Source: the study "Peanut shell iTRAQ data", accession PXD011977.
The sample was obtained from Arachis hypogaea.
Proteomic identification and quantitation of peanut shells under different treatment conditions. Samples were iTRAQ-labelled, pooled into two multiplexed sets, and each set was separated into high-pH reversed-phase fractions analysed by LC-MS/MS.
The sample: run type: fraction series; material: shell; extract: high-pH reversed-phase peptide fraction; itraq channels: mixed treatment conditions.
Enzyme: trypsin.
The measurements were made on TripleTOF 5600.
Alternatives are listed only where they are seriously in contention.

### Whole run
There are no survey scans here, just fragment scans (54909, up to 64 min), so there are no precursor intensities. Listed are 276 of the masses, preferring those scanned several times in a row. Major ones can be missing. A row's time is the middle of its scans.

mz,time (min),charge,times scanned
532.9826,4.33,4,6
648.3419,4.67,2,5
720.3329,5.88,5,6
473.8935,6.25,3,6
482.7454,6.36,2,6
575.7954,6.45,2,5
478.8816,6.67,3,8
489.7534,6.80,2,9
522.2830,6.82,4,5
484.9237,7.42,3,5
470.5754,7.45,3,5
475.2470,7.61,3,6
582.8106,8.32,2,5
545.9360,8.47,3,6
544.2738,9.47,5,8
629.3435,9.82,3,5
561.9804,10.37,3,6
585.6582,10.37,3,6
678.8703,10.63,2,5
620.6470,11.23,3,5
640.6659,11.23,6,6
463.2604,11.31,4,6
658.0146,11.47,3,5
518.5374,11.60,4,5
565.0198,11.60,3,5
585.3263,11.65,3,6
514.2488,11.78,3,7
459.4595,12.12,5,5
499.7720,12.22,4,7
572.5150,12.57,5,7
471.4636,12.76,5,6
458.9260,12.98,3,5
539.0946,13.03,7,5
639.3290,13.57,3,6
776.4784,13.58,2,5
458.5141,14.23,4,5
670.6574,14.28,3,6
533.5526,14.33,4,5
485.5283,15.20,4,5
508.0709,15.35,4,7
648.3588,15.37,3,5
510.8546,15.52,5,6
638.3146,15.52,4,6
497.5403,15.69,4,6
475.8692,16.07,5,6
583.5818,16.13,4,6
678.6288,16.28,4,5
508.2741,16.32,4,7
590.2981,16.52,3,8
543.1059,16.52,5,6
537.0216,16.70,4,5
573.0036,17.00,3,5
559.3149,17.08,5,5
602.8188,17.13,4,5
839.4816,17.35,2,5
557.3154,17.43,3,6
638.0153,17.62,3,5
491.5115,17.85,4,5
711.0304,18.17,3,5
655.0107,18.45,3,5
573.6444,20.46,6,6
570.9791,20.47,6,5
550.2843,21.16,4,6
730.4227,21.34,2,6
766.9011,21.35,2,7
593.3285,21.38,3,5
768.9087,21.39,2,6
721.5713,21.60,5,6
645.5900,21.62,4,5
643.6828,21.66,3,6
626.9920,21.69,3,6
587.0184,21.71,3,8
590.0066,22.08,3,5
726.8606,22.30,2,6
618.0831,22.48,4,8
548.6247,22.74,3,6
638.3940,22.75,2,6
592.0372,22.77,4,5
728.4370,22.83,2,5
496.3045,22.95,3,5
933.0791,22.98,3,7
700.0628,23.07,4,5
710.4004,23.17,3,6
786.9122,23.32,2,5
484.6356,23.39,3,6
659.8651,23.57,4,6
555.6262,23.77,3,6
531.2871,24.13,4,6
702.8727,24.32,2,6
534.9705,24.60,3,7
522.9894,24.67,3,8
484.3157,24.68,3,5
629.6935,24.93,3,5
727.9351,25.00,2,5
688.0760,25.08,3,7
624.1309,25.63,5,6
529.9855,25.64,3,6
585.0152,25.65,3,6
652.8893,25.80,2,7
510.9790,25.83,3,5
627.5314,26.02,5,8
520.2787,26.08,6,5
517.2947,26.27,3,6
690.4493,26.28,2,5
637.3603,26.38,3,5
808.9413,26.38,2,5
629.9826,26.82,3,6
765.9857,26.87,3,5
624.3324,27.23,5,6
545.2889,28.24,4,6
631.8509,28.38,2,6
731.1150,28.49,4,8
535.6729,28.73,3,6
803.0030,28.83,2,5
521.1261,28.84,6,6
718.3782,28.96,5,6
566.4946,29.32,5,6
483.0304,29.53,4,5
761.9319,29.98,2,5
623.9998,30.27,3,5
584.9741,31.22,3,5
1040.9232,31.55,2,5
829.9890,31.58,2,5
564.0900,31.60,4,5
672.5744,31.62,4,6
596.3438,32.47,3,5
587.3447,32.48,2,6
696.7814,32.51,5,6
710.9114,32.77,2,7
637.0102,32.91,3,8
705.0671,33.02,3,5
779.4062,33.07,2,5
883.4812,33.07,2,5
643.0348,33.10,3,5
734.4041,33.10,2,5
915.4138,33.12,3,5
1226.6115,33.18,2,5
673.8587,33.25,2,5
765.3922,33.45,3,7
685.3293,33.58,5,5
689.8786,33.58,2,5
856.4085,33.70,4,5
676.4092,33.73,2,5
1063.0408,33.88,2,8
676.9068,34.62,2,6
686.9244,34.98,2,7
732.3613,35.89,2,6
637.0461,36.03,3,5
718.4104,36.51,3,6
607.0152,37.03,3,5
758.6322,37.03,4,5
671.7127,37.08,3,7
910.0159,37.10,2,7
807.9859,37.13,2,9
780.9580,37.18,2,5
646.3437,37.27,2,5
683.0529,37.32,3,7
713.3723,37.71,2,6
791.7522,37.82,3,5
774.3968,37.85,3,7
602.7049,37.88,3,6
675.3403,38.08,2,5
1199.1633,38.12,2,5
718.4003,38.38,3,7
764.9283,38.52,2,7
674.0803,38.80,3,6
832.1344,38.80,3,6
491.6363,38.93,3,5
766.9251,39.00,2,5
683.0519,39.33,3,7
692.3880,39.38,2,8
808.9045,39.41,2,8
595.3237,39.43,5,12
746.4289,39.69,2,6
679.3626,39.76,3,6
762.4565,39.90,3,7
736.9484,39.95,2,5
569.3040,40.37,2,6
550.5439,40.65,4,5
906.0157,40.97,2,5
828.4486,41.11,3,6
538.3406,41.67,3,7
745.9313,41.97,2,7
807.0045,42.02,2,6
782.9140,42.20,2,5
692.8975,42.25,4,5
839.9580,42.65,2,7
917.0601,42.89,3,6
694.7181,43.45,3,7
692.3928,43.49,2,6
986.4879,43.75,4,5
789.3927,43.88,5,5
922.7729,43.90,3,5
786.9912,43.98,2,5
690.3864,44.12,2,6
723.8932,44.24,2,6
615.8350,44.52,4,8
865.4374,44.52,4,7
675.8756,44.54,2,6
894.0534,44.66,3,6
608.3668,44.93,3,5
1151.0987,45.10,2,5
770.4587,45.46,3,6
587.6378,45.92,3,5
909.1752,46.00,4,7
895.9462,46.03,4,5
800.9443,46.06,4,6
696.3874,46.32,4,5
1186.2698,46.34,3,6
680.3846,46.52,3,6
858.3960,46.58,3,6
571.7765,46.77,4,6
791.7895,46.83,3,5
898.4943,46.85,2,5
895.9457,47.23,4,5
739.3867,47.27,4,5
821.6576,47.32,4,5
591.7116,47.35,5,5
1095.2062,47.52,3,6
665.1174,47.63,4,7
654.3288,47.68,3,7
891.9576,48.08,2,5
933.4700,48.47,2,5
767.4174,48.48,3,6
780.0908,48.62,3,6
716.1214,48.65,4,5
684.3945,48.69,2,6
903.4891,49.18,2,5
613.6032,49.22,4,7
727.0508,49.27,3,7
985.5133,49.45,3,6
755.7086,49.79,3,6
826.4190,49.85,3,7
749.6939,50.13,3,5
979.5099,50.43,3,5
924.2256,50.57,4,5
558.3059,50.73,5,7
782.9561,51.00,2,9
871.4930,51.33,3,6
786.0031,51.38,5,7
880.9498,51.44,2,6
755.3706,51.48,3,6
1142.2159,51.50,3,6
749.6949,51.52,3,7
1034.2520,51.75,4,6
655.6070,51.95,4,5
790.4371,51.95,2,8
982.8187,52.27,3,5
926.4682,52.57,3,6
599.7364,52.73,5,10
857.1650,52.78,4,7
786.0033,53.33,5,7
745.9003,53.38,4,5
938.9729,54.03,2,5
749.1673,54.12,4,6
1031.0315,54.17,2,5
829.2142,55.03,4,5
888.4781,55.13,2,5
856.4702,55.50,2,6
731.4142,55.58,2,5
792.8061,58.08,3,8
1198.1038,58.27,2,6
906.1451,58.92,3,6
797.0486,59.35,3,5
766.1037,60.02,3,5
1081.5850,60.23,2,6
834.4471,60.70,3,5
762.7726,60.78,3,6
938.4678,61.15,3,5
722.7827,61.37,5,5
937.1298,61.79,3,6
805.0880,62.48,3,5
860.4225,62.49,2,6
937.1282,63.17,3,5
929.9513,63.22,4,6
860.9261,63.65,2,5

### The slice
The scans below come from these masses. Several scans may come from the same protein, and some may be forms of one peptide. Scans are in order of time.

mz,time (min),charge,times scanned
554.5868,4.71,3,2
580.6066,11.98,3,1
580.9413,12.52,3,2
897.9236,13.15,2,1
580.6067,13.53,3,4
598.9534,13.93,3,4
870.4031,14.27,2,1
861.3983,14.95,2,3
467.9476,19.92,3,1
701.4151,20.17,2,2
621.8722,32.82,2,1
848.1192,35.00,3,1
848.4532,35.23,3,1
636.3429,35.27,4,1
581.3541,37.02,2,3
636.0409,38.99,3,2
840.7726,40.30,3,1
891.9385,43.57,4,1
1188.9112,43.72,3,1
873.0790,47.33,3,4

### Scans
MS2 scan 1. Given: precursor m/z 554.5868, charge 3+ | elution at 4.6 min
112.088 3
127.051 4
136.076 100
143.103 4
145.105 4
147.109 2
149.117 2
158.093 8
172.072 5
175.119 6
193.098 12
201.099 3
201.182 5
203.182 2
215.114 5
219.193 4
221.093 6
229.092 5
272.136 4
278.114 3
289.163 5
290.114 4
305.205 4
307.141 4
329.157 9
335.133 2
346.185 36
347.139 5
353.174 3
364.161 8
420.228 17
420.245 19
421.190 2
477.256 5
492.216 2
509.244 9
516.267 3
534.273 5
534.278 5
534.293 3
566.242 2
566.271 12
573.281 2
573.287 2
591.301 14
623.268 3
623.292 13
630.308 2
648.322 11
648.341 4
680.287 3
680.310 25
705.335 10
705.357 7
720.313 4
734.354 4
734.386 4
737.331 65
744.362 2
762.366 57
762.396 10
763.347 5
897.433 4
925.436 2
First choice: (+304.21)-N(+0.98)GGGGGGYGGGGYGGGR
Probability correct: 0.99
Protein: RRM domain-containing protein (Ahy_B03g068103, A0A445A903)
Ions assigned:
136.076,immonium Y
737.331,y9
762.366,b7
346.185,y4
680.310,y8
420.245,b1
591.301,b4
623.292,y7
193.098,int(GY-CO)
566.271,y6
648.322,b5
509.244,y5
329.157,y4-NH3
158.093,y1-NH3
705.357,b6
221.093,int(GY)
175.119,y1
172.072,int(GGG)
534.278,b3
477.256,b2
289.163,y3
215.114,y2-NH3
229.092,int(GGGG)
272.136,y3-NH3
897.433,a8
720.313,y9-NH3
278.114,int(GGY)
516.267,b3-H2O
112.088,immonium R-NH3
573.287,b4-H2O
630.308,b5-H2O
335.133,int(GGGY)
744.362,b7-H2O
492.216,y5-NH3
925.436,b8

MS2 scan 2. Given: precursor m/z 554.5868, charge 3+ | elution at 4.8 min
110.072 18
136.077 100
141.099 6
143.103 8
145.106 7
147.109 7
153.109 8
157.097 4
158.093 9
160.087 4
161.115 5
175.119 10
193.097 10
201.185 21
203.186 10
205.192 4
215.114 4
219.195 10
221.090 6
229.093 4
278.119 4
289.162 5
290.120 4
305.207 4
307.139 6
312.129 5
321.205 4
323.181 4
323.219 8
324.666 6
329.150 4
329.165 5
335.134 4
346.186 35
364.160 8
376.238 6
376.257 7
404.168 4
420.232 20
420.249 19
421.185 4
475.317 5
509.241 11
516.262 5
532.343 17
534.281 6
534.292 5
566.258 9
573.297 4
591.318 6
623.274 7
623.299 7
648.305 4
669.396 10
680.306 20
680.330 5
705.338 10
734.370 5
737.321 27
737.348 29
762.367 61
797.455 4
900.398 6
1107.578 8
The same precursor as scan 1 and at about the same time. Recurring here: that scan's y1, y3, y4, y5, y6, y7, y8 and y9.
First choice: (+304.21)-N(+0.98)GGGGGGYGGGGYGGGR
Probability correct: 0.99
Protein: RRM domain-containing protein (Ahy_B03g068103, A0A445A903)
Ions assigned:
136.077,immonium Y
762.367,b7
346.186,y4
737.321,y9
420.232,b1
680.306,y8
509.241,y5
175.119,y1
705.338,b6
193.097,int(GY-CO)
566.258,y6
158.093,y1-NH3
623.299,y7
221.090,int(GY)
534.281,b3
900.398,y10
289.162,y3
734.370,a7
516.262,b3-H2O
573.297,b4-H2O
215.114,y2-NH3
229.093,int(GGGG)
335.134,int(GGGY)

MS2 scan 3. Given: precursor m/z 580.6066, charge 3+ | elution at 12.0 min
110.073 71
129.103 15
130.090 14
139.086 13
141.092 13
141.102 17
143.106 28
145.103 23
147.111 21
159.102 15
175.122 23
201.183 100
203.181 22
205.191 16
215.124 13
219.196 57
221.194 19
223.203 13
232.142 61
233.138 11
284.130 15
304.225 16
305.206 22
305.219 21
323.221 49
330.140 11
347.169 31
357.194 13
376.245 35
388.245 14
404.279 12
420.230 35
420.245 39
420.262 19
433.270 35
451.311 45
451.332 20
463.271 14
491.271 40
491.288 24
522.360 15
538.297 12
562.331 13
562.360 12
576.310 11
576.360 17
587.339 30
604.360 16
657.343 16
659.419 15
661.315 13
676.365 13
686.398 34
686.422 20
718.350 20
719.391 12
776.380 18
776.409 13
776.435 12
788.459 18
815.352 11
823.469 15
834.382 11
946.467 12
First choice: (+304.21)-DAIDGMN(+0.98)GSNLDGR
Probability correct: 0.70
Other contenders: (+304.21)-DAIDGMNGSNLDGR as its M+1 isotope, probability 0.20
Protein: RRM domain-containing protein (Ahy_B03g068103, A0A445A903)
Ions assigned under the best match:
232.142,y2
491.271,b2
420.245,b1
347.169,y3
175.122,y1
718.350,y7
576.360,a3
604.360,b3
661.315,y6
776.409,b5
719.391,b4
815.352,y8-H2O
330.140,y3-NH3

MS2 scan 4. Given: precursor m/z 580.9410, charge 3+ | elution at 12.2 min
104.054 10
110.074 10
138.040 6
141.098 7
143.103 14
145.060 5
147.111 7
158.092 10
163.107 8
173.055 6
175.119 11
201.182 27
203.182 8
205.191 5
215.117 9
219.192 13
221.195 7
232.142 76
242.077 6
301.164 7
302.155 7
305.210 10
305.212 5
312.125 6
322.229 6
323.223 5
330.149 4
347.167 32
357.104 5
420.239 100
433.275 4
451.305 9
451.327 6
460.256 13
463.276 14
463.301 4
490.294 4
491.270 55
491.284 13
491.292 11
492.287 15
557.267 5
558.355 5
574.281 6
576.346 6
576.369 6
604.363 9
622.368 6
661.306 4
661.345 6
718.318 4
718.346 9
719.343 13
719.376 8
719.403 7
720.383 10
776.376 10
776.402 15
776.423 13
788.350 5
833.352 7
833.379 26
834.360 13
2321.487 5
First choice: (+304.21)-DAIDGMN(+0.98)GSNLDGR as its M+1 isotope
Probability correct: 0.85
Other contenders: (+304.21)-DAIDGMNGSN(+0.98)LDGR as its M+1 isotope, probability 0.05
Protein: RRM domain-containing protein (Ahy_B03g068103, A0A445A903)
Ions assigned under the best match:
420.239,b1
232.142,y2
491.270,b2
347.167,y3
833.379,y8
776.402,b5
463.276,a2
460.256,y4
175.119,y1
720.383,b4 isotope
104.054,immonium M
158.092,y1-NH3
215.117,y2-NH3
604.363,b3
718.346,y7
719.376,b4
576.369,a3
173.055,int(DG)
305.212,tag ion
145.060,int(GS)
557.267,y5-NH3

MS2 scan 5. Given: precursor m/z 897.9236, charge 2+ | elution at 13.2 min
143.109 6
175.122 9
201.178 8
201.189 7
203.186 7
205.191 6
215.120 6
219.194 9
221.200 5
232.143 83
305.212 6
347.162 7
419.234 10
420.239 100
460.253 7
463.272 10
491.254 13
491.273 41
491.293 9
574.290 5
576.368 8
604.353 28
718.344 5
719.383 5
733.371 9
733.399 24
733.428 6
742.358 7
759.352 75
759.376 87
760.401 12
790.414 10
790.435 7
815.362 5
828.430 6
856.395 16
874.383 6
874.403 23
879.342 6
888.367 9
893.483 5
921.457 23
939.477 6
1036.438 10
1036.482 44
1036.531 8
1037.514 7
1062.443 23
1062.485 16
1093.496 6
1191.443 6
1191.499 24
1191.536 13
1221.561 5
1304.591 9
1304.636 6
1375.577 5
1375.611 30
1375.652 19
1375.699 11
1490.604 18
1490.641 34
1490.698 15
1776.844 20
First choice: (+304.21)-DAIEGMN(+0.98)GQNLDGR
Probability correct: 0.99
Protein: a variant or close relative of RRM domain-containing protein (Ahy_B03g068103, A0A445A903)
Ions assigned:
420.239,b1
759.376,y7
232.143,y2
1036.482,b7
491.273,b2
1375.611,y13
604.353,b3
1191.499,y11
733.399,b4
1062.443,y10
874.403,y8
921.457,b6
856.395,y8-H2O
463.272,a2
175.122,y1
1304.591,y12
576.368,a3
347.162,y3
742.358,y7-NH3
460.253,y4
790.435,b5
1093.496,b8
305.212,tag ion
574.290,y5
1221.561,b9

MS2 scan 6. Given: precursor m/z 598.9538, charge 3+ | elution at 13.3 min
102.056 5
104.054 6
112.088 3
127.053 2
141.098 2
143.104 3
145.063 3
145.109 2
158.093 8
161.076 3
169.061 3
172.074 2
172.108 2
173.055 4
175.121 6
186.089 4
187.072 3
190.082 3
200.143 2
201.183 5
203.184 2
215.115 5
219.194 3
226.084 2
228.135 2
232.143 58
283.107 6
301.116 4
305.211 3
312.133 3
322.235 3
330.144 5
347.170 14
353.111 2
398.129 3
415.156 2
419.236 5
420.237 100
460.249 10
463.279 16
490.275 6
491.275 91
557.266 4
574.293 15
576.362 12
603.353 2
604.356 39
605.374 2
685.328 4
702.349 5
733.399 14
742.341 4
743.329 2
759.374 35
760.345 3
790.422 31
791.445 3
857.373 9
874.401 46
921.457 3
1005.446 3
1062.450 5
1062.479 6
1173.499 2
The same neutral mass as scan 5, in a different charge state and at about the same time. The peaks in common include that scan's y1, y2, y3, y4, y5, y7, y8 and y10.
First choice: (+304.21)-DAIEGMN(+0.98)GQNLDGR
Probability correct: 0.99
Protein: a variant or close relative of RRM domain-containing protein (Ahy_B03g068103, A0A445A903)
Ions assigned:
420.237,b1
491.275,b2
232.143,y2
874.401,y8
604.356,b3
759.374,y7
790.422,b5
463.279,a2
574.293,y5
347.170,y3
733.399,b4
576.362,a3
460.249,y4
857.373,y8-NH3
158.093,y1-NH3
175.121,y1
104.054,immonium M
702.349,y6
330.144,y3-NH3
1062.450,y10
215.115,y2-NH3
742.341,y7-NH3
186.089,int(GQ)
173.055,int(N(+0.98)G)
557.266,y5-NH3
685.328,y6-NH3
305.211,tag ion
169.061,int(EG-H2O)
1005.446,y9
921.457,b6
187.072,int(EG)
112.088,immonium R-NH3
228.135,int(NL)
415.156,int(N(+0.98)GQN)
1173.499,y11-H2O

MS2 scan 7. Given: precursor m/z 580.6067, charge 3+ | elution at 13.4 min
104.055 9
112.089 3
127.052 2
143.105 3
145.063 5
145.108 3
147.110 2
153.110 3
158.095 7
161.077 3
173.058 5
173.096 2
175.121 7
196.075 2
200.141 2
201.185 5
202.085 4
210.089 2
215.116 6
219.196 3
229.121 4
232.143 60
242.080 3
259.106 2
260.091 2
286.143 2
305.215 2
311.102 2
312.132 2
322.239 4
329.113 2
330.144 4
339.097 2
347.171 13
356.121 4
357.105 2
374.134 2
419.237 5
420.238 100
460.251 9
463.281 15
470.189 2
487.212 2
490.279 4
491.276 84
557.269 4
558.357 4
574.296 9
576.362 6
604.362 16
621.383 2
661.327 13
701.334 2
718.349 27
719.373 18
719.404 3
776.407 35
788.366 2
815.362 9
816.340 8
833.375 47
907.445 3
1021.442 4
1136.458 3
First choice: (+304.21)-DAIDGMN(+0.98)GSNLDGR
Probability correct: 0.99
Protein: RRM domain-containing protein (Ahy_B03g068103, A0A445A903)
Ions assigned:
420.238,b1
491.276,b2
232.143,y2
833.375,y8
776.407,b5
718.349,y7
604.362,b3
463.281,a2
347.171,y3
661.327,y6
815.362,y8-H2O
104.055,immonium M
460.251,y4
574.296,y5
816.340,y8-NH3
158.095,y1-NH3
175.121,y1
576.362,a3
215.116,y2-NH3
1021.442,y10
229.121,int(ID)
202.085,int(SN)
330.144,y3-NH3
557.269,y5-NH3
1136.458,y11
907.445,b6
701.334,y7-NH3
305.215,tag ion
374.134,int(N(+0.98)GSN)
259.106,int(GSN)

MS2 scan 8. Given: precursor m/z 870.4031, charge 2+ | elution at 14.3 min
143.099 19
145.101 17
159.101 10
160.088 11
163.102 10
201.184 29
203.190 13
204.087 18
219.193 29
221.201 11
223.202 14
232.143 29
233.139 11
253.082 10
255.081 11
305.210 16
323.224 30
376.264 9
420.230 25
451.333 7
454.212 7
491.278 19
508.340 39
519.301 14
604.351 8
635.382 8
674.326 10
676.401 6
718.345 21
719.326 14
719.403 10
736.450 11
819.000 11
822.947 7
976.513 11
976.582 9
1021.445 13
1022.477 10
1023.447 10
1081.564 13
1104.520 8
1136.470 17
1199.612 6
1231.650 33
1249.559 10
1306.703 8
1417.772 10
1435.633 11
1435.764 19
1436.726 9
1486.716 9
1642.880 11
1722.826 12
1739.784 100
The same neutral mass as scan 7, at another charge. The peaks in common include scan 7's b2, b3, y2, y7, y10 and y11.
First choice: (+304.21)-DAIDGMN(+0.98)GSNLDGR
Probability correct: 0.70
Protein: RRM domain-containing protein (Ahy_B03g068103, A0A445A903), if the peptide is right
Ions assigned:
232.143,y2
718.345,y7
491.278,b2
1136.470,y11
1021.445,y10
1022.477,b7
1249.559,y12
604.351,b3

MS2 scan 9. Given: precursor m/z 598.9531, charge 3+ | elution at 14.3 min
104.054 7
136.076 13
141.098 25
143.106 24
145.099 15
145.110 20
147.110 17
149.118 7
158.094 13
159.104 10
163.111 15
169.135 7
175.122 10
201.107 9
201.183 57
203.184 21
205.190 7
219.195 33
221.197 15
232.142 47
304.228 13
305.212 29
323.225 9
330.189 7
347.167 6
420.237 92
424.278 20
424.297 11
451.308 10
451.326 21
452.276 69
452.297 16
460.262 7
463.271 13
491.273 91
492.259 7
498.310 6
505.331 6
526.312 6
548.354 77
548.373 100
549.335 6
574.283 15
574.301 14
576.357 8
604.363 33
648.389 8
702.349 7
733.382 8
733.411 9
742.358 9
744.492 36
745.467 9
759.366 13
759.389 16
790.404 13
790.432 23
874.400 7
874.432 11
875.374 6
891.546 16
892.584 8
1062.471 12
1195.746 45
Same precursor as scan 6. Recurring here: that scan's y1, y2, y3, y5, y6, y7, y8 and y10.
First choice: (+304.21)-DAIEGMN(+0.98)GQNLDGR
Probability correct: 0.99
Protein: a variant or close relative of RRM domain-containing protein (Ahy_B03g068103, A0A445A903)
Ions assigned:
420.237,b1
491.273,b2
232.142,y2
604.363,b3
305.212,tag ion
790.432,b5
574.301,y5
759.366,y7
158.094,y1-NH3
1062.471,y10
175.122,y1
742.358,y7-NH3
733.411,b4
576.357,a3
104.054,immonium M
874.400,y8
702.349,y6
347.167,y3

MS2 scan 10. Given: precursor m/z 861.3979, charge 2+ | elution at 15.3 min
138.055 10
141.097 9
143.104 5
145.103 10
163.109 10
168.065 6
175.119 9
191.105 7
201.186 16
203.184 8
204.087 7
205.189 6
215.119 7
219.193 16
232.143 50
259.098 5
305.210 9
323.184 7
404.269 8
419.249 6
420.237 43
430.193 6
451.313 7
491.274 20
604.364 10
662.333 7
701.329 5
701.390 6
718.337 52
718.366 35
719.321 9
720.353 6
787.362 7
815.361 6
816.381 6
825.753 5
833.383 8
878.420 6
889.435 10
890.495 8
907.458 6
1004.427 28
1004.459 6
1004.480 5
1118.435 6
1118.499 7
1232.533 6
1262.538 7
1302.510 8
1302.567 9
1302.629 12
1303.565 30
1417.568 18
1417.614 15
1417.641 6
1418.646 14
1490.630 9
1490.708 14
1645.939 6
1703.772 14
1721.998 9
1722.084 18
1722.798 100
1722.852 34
Compared with scan 7, the neutral mass is about 18.02 Da lighter. Shared peaks include scan 7's b1, b2, b3, b6, y1, y2 and y7. Moved by the same mass: scan 7's y8 to 815.361, y11 to 1118.435.
First choice: (+304.21)-DAIDGMN(-17.03)GSNLDGR
Probability correct: 0.80
Other contenders: (+304.21)-DAIDGMNGSN(-17.03)LDGR, probability 0.10
Protein: RRM domain-containing protein (Ahy_B03g068103, A0A445A903)
Ions assigned under the best match:
718.337,y7
232.143,y2
420.237,b1
491.274,b2
889.435,b6-H2O
604.364,b3
1302.567,y13
175.119,y1
305.210,tag ion
1262.538,b10
1004.459,b7
815.361,y8
1118.435,y11
907.458,b6
701.390,b4-H2O
430.193,int(SNLD)
701.329,y7-NH3

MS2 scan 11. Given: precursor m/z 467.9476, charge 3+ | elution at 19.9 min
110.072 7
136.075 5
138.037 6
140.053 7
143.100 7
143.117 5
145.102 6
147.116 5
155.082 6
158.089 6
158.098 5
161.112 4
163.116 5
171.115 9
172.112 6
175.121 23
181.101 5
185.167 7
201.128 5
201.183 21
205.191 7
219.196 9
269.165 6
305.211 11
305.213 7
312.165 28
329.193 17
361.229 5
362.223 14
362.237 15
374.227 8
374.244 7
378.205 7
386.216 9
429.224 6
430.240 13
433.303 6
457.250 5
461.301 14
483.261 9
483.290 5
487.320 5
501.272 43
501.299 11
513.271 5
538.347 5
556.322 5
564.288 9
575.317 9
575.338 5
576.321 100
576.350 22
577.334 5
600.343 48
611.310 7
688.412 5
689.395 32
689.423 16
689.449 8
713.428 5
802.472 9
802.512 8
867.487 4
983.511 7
First choice: (+304.21)-GVDILVATPGR
Probability correct: 0.99
Protein: RNA helicase (Ahy_B04g069226, A0A444ZBY6)
Ions assigned:
576.321,b3
600.343,y6
501.272,y5
312.165,y3-NH3
175.121,y1
329.193,y3
689.423,b4
362.237,b1
461.301,b2
430.240,y4
483.261,y5-H2O
802.512,b5
305.213,tag ion
155.082,int(PG)
433.303,a2
713.428,y7

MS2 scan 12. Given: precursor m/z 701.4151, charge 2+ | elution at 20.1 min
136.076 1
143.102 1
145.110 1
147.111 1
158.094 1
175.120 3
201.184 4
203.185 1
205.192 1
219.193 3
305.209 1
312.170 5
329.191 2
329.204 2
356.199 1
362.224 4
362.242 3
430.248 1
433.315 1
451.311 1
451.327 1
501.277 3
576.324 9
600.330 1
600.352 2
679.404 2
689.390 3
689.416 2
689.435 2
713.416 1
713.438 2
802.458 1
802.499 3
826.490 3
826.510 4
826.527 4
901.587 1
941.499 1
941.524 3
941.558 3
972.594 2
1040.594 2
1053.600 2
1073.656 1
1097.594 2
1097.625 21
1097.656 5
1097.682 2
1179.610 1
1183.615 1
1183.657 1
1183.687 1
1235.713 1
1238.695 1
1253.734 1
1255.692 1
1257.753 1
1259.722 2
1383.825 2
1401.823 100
The same neutral mass as scan 11, in a different charge state and at about the same time. The peaks in common include scan 11's b4, b5, y1, y3, y4, y5, y6 and y7.
First choice: (+304.21)-GVDILVATPGR
Probability correct: 0.99
Protein: RNA helicase (Ahy_B04g069226, A0A444ZBY6)
Ions assigned:
576.324,b3
312.170,y3-NH3
826.510,y8
802.499,b5
941.558,y9
175.120,y1
501.277,y5
329.191,y3
689.416,b4
600.352,y6
713.438,y7
1040.594,y10
972.594,b7
430.248,y4
433.315,a2
1073.656,b8
158.094,y1-NH3

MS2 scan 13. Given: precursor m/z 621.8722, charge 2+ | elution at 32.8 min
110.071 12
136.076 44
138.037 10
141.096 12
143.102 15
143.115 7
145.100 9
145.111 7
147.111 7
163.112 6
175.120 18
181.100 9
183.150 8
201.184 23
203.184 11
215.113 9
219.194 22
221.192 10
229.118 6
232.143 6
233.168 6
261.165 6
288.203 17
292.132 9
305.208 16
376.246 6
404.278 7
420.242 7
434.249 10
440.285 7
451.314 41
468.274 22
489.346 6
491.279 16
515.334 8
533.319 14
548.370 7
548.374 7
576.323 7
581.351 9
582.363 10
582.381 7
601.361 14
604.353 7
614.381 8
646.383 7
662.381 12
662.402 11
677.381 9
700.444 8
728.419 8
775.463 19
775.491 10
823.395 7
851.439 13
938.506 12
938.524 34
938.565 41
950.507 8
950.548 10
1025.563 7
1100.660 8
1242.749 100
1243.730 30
First choice: (+304.21)-YIFLAVGR
Probability correct: 0.98
Protein: RNA helicase (Ahy_B04g069226, A0A444ZBY6)
Ions assigned:
1242.749,precursor
136.076,immonium Y
468.274,b1
175.120,y1
662.402,y6
775.491,y7
581.351,b2
215.113,y2-NH3
728.419,b3
515.334,y5
700.444,a3
440.285,a1
232.143,y2

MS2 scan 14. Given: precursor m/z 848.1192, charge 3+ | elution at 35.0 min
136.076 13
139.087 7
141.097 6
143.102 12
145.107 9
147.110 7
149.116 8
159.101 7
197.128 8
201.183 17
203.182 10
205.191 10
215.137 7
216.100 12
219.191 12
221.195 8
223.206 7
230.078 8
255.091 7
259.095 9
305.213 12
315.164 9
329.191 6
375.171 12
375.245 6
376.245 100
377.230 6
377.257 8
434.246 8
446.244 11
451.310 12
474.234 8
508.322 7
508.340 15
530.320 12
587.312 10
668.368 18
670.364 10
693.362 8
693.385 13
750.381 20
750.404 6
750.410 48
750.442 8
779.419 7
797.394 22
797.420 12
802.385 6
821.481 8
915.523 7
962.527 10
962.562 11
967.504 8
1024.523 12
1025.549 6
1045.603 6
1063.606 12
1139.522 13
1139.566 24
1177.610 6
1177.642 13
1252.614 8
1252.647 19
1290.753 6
First choice: (+304.21)-APGYGVITNIIN(+0.98)GGIEC(+57.02)GK(+304.21)
Probability correct: 0.90
Protein: Chitinase (Class II) (chi2;2, Q42515)
Ions assigned:
376.245,b1
750.410,b5
1139.566,y8
1252.647,y9
668.368,y3
508.340,y2
136.076,immonium Y
693.385,b4
1177.642,b9
530.320,b3
1024.523,y7
451.310,y1
797.420,y4
305.213,tag ion
1063.606,b8
962.562,b7
230.078,int(N(+0.98)GG)
967.504,y6
474.234,int(PGYGV)
197.128,int(IT-H2O)
215.137,int(IT)
1045.603,b8-H2O
1290.753,b10

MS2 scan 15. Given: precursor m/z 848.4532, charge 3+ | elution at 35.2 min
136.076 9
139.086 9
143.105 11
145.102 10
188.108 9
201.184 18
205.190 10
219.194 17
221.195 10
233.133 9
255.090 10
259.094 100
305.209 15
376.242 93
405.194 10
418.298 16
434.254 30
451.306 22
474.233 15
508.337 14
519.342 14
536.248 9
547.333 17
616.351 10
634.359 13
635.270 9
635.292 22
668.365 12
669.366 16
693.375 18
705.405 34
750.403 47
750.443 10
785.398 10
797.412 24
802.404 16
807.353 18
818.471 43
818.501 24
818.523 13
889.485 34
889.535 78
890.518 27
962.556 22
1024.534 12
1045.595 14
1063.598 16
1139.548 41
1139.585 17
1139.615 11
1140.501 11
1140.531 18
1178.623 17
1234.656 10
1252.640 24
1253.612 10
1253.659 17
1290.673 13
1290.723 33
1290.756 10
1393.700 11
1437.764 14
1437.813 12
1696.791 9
First choice: (+304.21)-APGYGVITNIIN(+0.98)GGIEC(+57.02)GK(+304.21) as its M+1 isotope
Probability correct: 0.75
Other contenders: (+304.21)-APGYGVITN(+0.98)IIN(+0.98)GGIEC(+57.02)GK(+304.21), probability 0.10
Protein: Chitinase (Class II) (chi2;2, Q42515)
Ions assigned under the best match:
376.242,b1
750.403,b5
1139.548,y8
1290.723,b10
797.412,y4
1252.640,y9
451.306,y1
962.556,b7
693.375,b4
1063.598,b8
669.366,y3 isotope
305.209,tag ion
474.233,int(PGYGV)
508.337,y2
1045.595,b8-H2O
668.365,y3
1024.534,y7
136.076,immonium Y

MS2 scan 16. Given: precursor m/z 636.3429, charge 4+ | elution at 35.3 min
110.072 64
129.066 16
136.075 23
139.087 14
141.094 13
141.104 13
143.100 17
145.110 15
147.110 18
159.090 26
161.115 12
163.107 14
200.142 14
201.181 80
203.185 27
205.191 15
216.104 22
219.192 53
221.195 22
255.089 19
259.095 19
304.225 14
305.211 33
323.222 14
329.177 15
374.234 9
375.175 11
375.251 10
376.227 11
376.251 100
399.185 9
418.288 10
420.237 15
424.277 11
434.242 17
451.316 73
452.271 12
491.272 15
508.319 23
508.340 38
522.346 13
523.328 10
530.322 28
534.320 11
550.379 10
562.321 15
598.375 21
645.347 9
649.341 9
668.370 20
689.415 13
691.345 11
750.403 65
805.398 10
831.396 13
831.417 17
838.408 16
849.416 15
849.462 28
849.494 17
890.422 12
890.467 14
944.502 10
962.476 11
The same neutral mass as scan 14, in a different charge state and at about the same time. Shared peaks include scan 14's b1, b3, b5, y1, y2 and y3.
First choice: (+304.21)-APGYGVITNIIN(+0.98)GGIEC(+57.02)GK(+304.21)
Probability correct: 0.65
Other contenders: (+304.21)-APGYGVITN(+0.98)IINGGIEC(+57.02)GK(+304.21), probability 0.15
Protein: Chitinase (Class II) (chi2;2, Q42515), if the peptide is right
Ions assigned under the best match:
376.251,b1
451.316,y1
750.403,b5
508.340,y2
305.211,tag ion
849.462,b6
530.322,b3
136.075,immonium Y
668.370,y3

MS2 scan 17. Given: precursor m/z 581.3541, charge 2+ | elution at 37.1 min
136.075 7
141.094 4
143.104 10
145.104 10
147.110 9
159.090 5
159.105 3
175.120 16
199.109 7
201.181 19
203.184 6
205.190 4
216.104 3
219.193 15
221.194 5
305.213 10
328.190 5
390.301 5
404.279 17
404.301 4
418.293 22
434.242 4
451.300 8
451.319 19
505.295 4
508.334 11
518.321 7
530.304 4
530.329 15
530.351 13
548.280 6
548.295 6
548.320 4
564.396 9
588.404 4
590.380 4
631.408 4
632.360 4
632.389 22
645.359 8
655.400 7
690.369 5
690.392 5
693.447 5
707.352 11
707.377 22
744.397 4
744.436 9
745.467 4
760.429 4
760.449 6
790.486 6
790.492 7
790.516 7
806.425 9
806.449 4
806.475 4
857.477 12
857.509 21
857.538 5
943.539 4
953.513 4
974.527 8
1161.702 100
First choice: (+304.21)-LVDLLER
Probability correct: 0.60
Other contenders: (+304.21)-LVDIIER, probability 0.35
Protein: RNA helicase (Ahy_B04g069226, A0A444ZBY6)
Ions assigned under the best match:
418.293,b1
632.389,b3
175.120,y1
530.329,y4
305.213,tag ion
744.436,y6
645.359,y5
390.301,a1
745.467,b4

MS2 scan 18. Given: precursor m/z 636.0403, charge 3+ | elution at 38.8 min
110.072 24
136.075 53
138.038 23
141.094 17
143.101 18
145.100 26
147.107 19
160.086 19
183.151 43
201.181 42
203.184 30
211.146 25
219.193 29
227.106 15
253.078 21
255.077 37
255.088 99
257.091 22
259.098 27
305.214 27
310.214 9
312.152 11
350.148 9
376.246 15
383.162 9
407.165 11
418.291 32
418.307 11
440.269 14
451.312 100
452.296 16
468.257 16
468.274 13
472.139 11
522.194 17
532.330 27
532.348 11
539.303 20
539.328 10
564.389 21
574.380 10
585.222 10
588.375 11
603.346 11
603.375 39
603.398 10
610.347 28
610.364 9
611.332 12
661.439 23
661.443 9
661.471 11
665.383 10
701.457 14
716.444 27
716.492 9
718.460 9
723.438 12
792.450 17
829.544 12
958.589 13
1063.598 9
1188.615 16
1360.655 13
First choice: (+304.21)-INALLEETGPLK(+304.21)
Probability correct: 0.90
Protein: MHD domain-containing protein (Ahy_B06g079866, A0A444YGE5)
Ions assigned:
451.312,y1
603.375,b3
418.291,b1
716.444,b4
564.389,y2
539.303,y7 2+
701.457,y4-NH3
958.589,b6
829.544,b5
532.348,b2
718.460,y4
661.443,y3

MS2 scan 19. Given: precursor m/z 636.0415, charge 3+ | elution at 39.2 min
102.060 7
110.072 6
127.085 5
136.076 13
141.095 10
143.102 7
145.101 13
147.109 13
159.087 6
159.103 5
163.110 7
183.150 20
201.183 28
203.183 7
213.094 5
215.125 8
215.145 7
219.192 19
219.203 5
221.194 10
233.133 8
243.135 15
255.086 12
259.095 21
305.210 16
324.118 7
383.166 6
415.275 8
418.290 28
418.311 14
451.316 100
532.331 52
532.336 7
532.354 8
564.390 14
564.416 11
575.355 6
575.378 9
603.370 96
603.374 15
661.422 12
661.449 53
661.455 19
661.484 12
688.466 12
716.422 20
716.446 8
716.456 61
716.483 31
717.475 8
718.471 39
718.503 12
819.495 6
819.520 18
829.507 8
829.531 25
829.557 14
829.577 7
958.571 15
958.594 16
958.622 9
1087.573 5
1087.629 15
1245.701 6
The same precursor as scan 18 and at about the same time. The peaks in common include that scan's b2, b3, b4, b5, b6, y1, y3 and y4.
First choice: (+304.21)-INALLEETGPLK(+304.21)
Probability correct: 0.99
Protein: MHD domain-containing protein (Ahy_B06g079866, A0A444YGE5)
Ions assigned:
451.316,y1
716.456,b4
718.471,y4
418.290,b1
661.455,y3
819.520,y5
958.594,b6
305.210,tag ion
603.374,b3
1087.629,b7
829.557,b5
688.466,a4
575.378,a3
532.336,b2
1245.701,b9

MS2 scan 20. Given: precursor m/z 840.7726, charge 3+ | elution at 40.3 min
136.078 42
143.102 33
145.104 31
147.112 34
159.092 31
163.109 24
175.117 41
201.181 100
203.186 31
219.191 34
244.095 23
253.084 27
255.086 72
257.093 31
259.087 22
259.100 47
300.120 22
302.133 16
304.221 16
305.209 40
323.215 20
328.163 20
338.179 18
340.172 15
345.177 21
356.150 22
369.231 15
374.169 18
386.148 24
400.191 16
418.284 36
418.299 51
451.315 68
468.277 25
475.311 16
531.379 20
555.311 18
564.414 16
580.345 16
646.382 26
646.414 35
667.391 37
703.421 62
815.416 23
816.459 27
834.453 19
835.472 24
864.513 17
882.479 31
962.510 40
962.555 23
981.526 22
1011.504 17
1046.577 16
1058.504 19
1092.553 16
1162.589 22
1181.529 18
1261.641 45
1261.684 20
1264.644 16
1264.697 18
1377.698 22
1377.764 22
First choice: (+304.21)-LLDGMQTESIFVSQSEK(+304.21)
Probability correct: 0.99
Protein: Uncharacterized protein (Ahy_B08g089655, A0A444XYI3)
Ions assigned:
451.315,y1
703.421,b4
418.299,b1
1261.641,b9-H2O
305.209,tag ion
962.510,b6
667.391,y3
646.414,b3
882.479,y5
816.459,b5-H2O
531.379,b2
834.453,b5

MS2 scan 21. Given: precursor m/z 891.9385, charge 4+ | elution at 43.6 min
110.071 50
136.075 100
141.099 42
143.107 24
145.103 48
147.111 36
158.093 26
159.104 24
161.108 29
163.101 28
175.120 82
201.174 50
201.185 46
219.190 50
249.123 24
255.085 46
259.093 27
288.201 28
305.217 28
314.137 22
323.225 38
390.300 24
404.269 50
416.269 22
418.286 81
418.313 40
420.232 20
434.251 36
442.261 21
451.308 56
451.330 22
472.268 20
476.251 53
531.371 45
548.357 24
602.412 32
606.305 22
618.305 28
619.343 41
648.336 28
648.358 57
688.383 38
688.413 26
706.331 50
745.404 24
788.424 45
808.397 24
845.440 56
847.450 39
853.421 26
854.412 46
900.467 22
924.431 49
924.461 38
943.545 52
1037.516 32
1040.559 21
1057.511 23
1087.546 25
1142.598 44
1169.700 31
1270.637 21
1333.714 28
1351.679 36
First choice: (+304.21)-EVDPVVYNMLHEDPGNVSYSAVGGLSDQIR
Probability correct: 0.90
Protein: MHD domain-containing protein (Ahy_B06g079866, A0A444YGE5)
Ions assigned:
136.075,immonium Y
175.120,y1
648.358,b3
845.440,y8
476.251,int(VVYN)
943.545,b6
110.071,immonium H
788.424,y7
434.251,b1
1351.679,b9
288.201,y2
158.093,y1-NH3
745.404,b4
1057.511,b16 2+
416.269,y3

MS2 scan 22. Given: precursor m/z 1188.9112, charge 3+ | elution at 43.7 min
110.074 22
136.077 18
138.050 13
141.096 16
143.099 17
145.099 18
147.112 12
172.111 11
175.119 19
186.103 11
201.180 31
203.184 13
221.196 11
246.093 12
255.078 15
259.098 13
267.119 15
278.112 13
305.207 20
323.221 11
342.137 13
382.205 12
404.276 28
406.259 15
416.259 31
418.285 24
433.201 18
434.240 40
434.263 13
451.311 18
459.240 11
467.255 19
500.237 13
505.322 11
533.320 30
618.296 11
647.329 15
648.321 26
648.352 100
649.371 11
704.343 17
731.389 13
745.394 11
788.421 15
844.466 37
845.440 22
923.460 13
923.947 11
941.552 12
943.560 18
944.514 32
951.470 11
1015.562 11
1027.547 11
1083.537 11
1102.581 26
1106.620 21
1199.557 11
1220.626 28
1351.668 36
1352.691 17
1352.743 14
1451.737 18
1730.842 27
Same neutral mass as scan 21, in a different charge state and at about the same time. Shared peaks include that scan's b3, b4, b9, y1, y3, y7 and y8.
First choice: (+304.21)-EVDPVVYNMLHEDPGNVSYSAVGGLSDQIR
Probability correct: 0.99
Protein: MHD domain-containing protein (Ahy_B06g079866, A0A444YGE5)
Ions assigned:
648.352,b3
844.466,b5
1351.668,b9
944.514,y9
416.259,y3
533.320,b2
1220.626,b8
1730.842,b12
1102.581,y11
845.440,y8
110.074,immonium H
1106.620,b7
175.119,y1
136.077,immonium Y
1451.737,y14
1352.691,y13
704.343,int(PVVYNM)
788.421,y7
406.259,a1
731.389,y6
923.460,b13 2+
434.263,b1
278.112,int(YN)
745.394,b4
505.322,a2
1015.562,y10

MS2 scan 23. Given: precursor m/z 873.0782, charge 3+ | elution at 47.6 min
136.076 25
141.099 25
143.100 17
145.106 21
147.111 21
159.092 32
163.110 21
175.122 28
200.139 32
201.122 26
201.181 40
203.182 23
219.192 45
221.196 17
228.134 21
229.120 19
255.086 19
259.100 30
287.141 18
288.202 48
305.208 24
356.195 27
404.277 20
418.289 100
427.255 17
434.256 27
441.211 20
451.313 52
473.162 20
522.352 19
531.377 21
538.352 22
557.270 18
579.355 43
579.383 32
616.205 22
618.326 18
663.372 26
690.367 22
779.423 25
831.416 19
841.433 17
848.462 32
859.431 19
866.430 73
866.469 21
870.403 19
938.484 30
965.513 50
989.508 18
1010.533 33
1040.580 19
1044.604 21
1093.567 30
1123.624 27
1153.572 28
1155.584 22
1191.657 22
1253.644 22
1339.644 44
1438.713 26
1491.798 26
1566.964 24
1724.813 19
First choice: none found

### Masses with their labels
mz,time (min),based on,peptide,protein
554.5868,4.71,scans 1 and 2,(+304.21)-N(+0.98)GGGGGGYGGGGYGGGR,RRM domain-containing protein (A0A445A903)
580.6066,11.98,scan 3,(+304.21)-DAIDGMN(+0.98)GSNLDGR (uncertain),RRM domain-containing protein (A0A445A903)
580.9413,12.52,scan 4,(+304.21)-DAIDGMN(+0.98)GSNLDGR as its M+1 isotope,RRM domain-containing protein (A0A445A903)
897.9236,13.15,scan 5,(+304.21)-DAIEGMN(+0.98)GQNLDGR,a variant or close relative of RRM domain-containing protein (A0A445A903)
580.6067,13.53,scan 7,(+304.21)-DAIDGMN(+0.98)GSNLDGR,RRM domain-containing protein (A0A445A903)
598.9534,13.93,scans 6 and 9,(+304.21)-DAIEGMN(+0.98)GQNLDGR,a variant or close relative of RRM domain-containing protein (A0A445A903)
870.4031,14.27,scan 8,(+304.21)-DAIDGMN(+0.98)GSNLDGR (uncertain),"RRM domain-containing protein (A0A445A903), if the peptide is right"
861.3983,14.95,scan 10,(+304.21)-DAIDGMN(-17.03)GSNLDGR (site uncertain),RRM domain-containing protein (A0A445A903)
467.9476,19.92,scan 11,(+304.21)-GVDILVATPGR,RNA helicase (A0A444ZBY6)
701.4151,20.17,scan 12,(+304.21)-GVDILVATPGR,RNA helicase (A0A444ZBY6)
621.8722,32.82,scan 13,(+304.21)-YIFLAVGR,RNA helicase (A0A444ZBY6)
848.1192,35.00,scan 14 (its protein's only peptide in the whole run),(+304.21)-APGYGVITNIIN(+0.98)GGIEC(+57.02)GK(+304.21),chi2;2 (rests on one peptide)
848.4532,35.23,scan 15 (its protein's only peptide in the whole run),(+304.21)-APGYGVITNIIN(+0.98)GGIEC(+57.02)GK(+304.21) as its M+1 isotope (uncertain),chi2;2 (rests on one peptide)
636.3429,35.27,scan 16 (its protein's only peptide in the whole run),(+304.21)-APGYGVITNIIN(+0.98)GGIEC(+57.02)GK(+304.21) (uncertain),"chi2;2, if the peptide is right (rests on one peptide)"
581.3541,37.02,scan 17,(+304.21)-LVDLLER (I or L uncertain),RNA helicase (A0A444ZBY6)
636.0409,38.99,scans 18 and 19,(+304.21)-INALLEETGPLK(+304.21),MHD domain-containing protein (A0A444YGE5)
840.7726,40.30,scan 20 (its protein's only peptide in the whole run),(+304.21)-LLDGMQTESIFVSQSEK(+304.21),Uncharacterized protein (A0A444XYI3) (rests on one peptide)
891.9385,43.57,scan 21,(+304.21)-EVDPVVYNMLHEDPGNVSYSAVGGLSDQIR,MHD domain-containing protein (A0A444YGE5)
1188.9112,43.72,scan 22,(+304.21)-EVDPVVYNMLHEDPGNVSYSAVGGLSDQIR,MHD domain-containing protein (A0A444YGE5)
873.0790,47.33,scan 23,not assigned,-

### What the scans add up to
- Scans 1, 2, 3, 4, 5, 6, 7, 9 and 10: 3 peptides of RRM domain-containing protein (Ahy_B03g068103, A0A445A903) or of its close relatives. Scan 8 may belong here too.
- Scans 11, 12, 13 and 17: 3 peptides of RNA helicase (Ahy_B04g069226, A0A444ZBY6). These scans cover residues 308-325 and 392-399 of its 637 residues.
- Scans 18, 19, 21 and 22: 2 peptides of MHD domain-containing protein (Ahy_B06g079866, A0A444YGE5). These scans cover residues 79-108 and 549-560 of its 700 residues.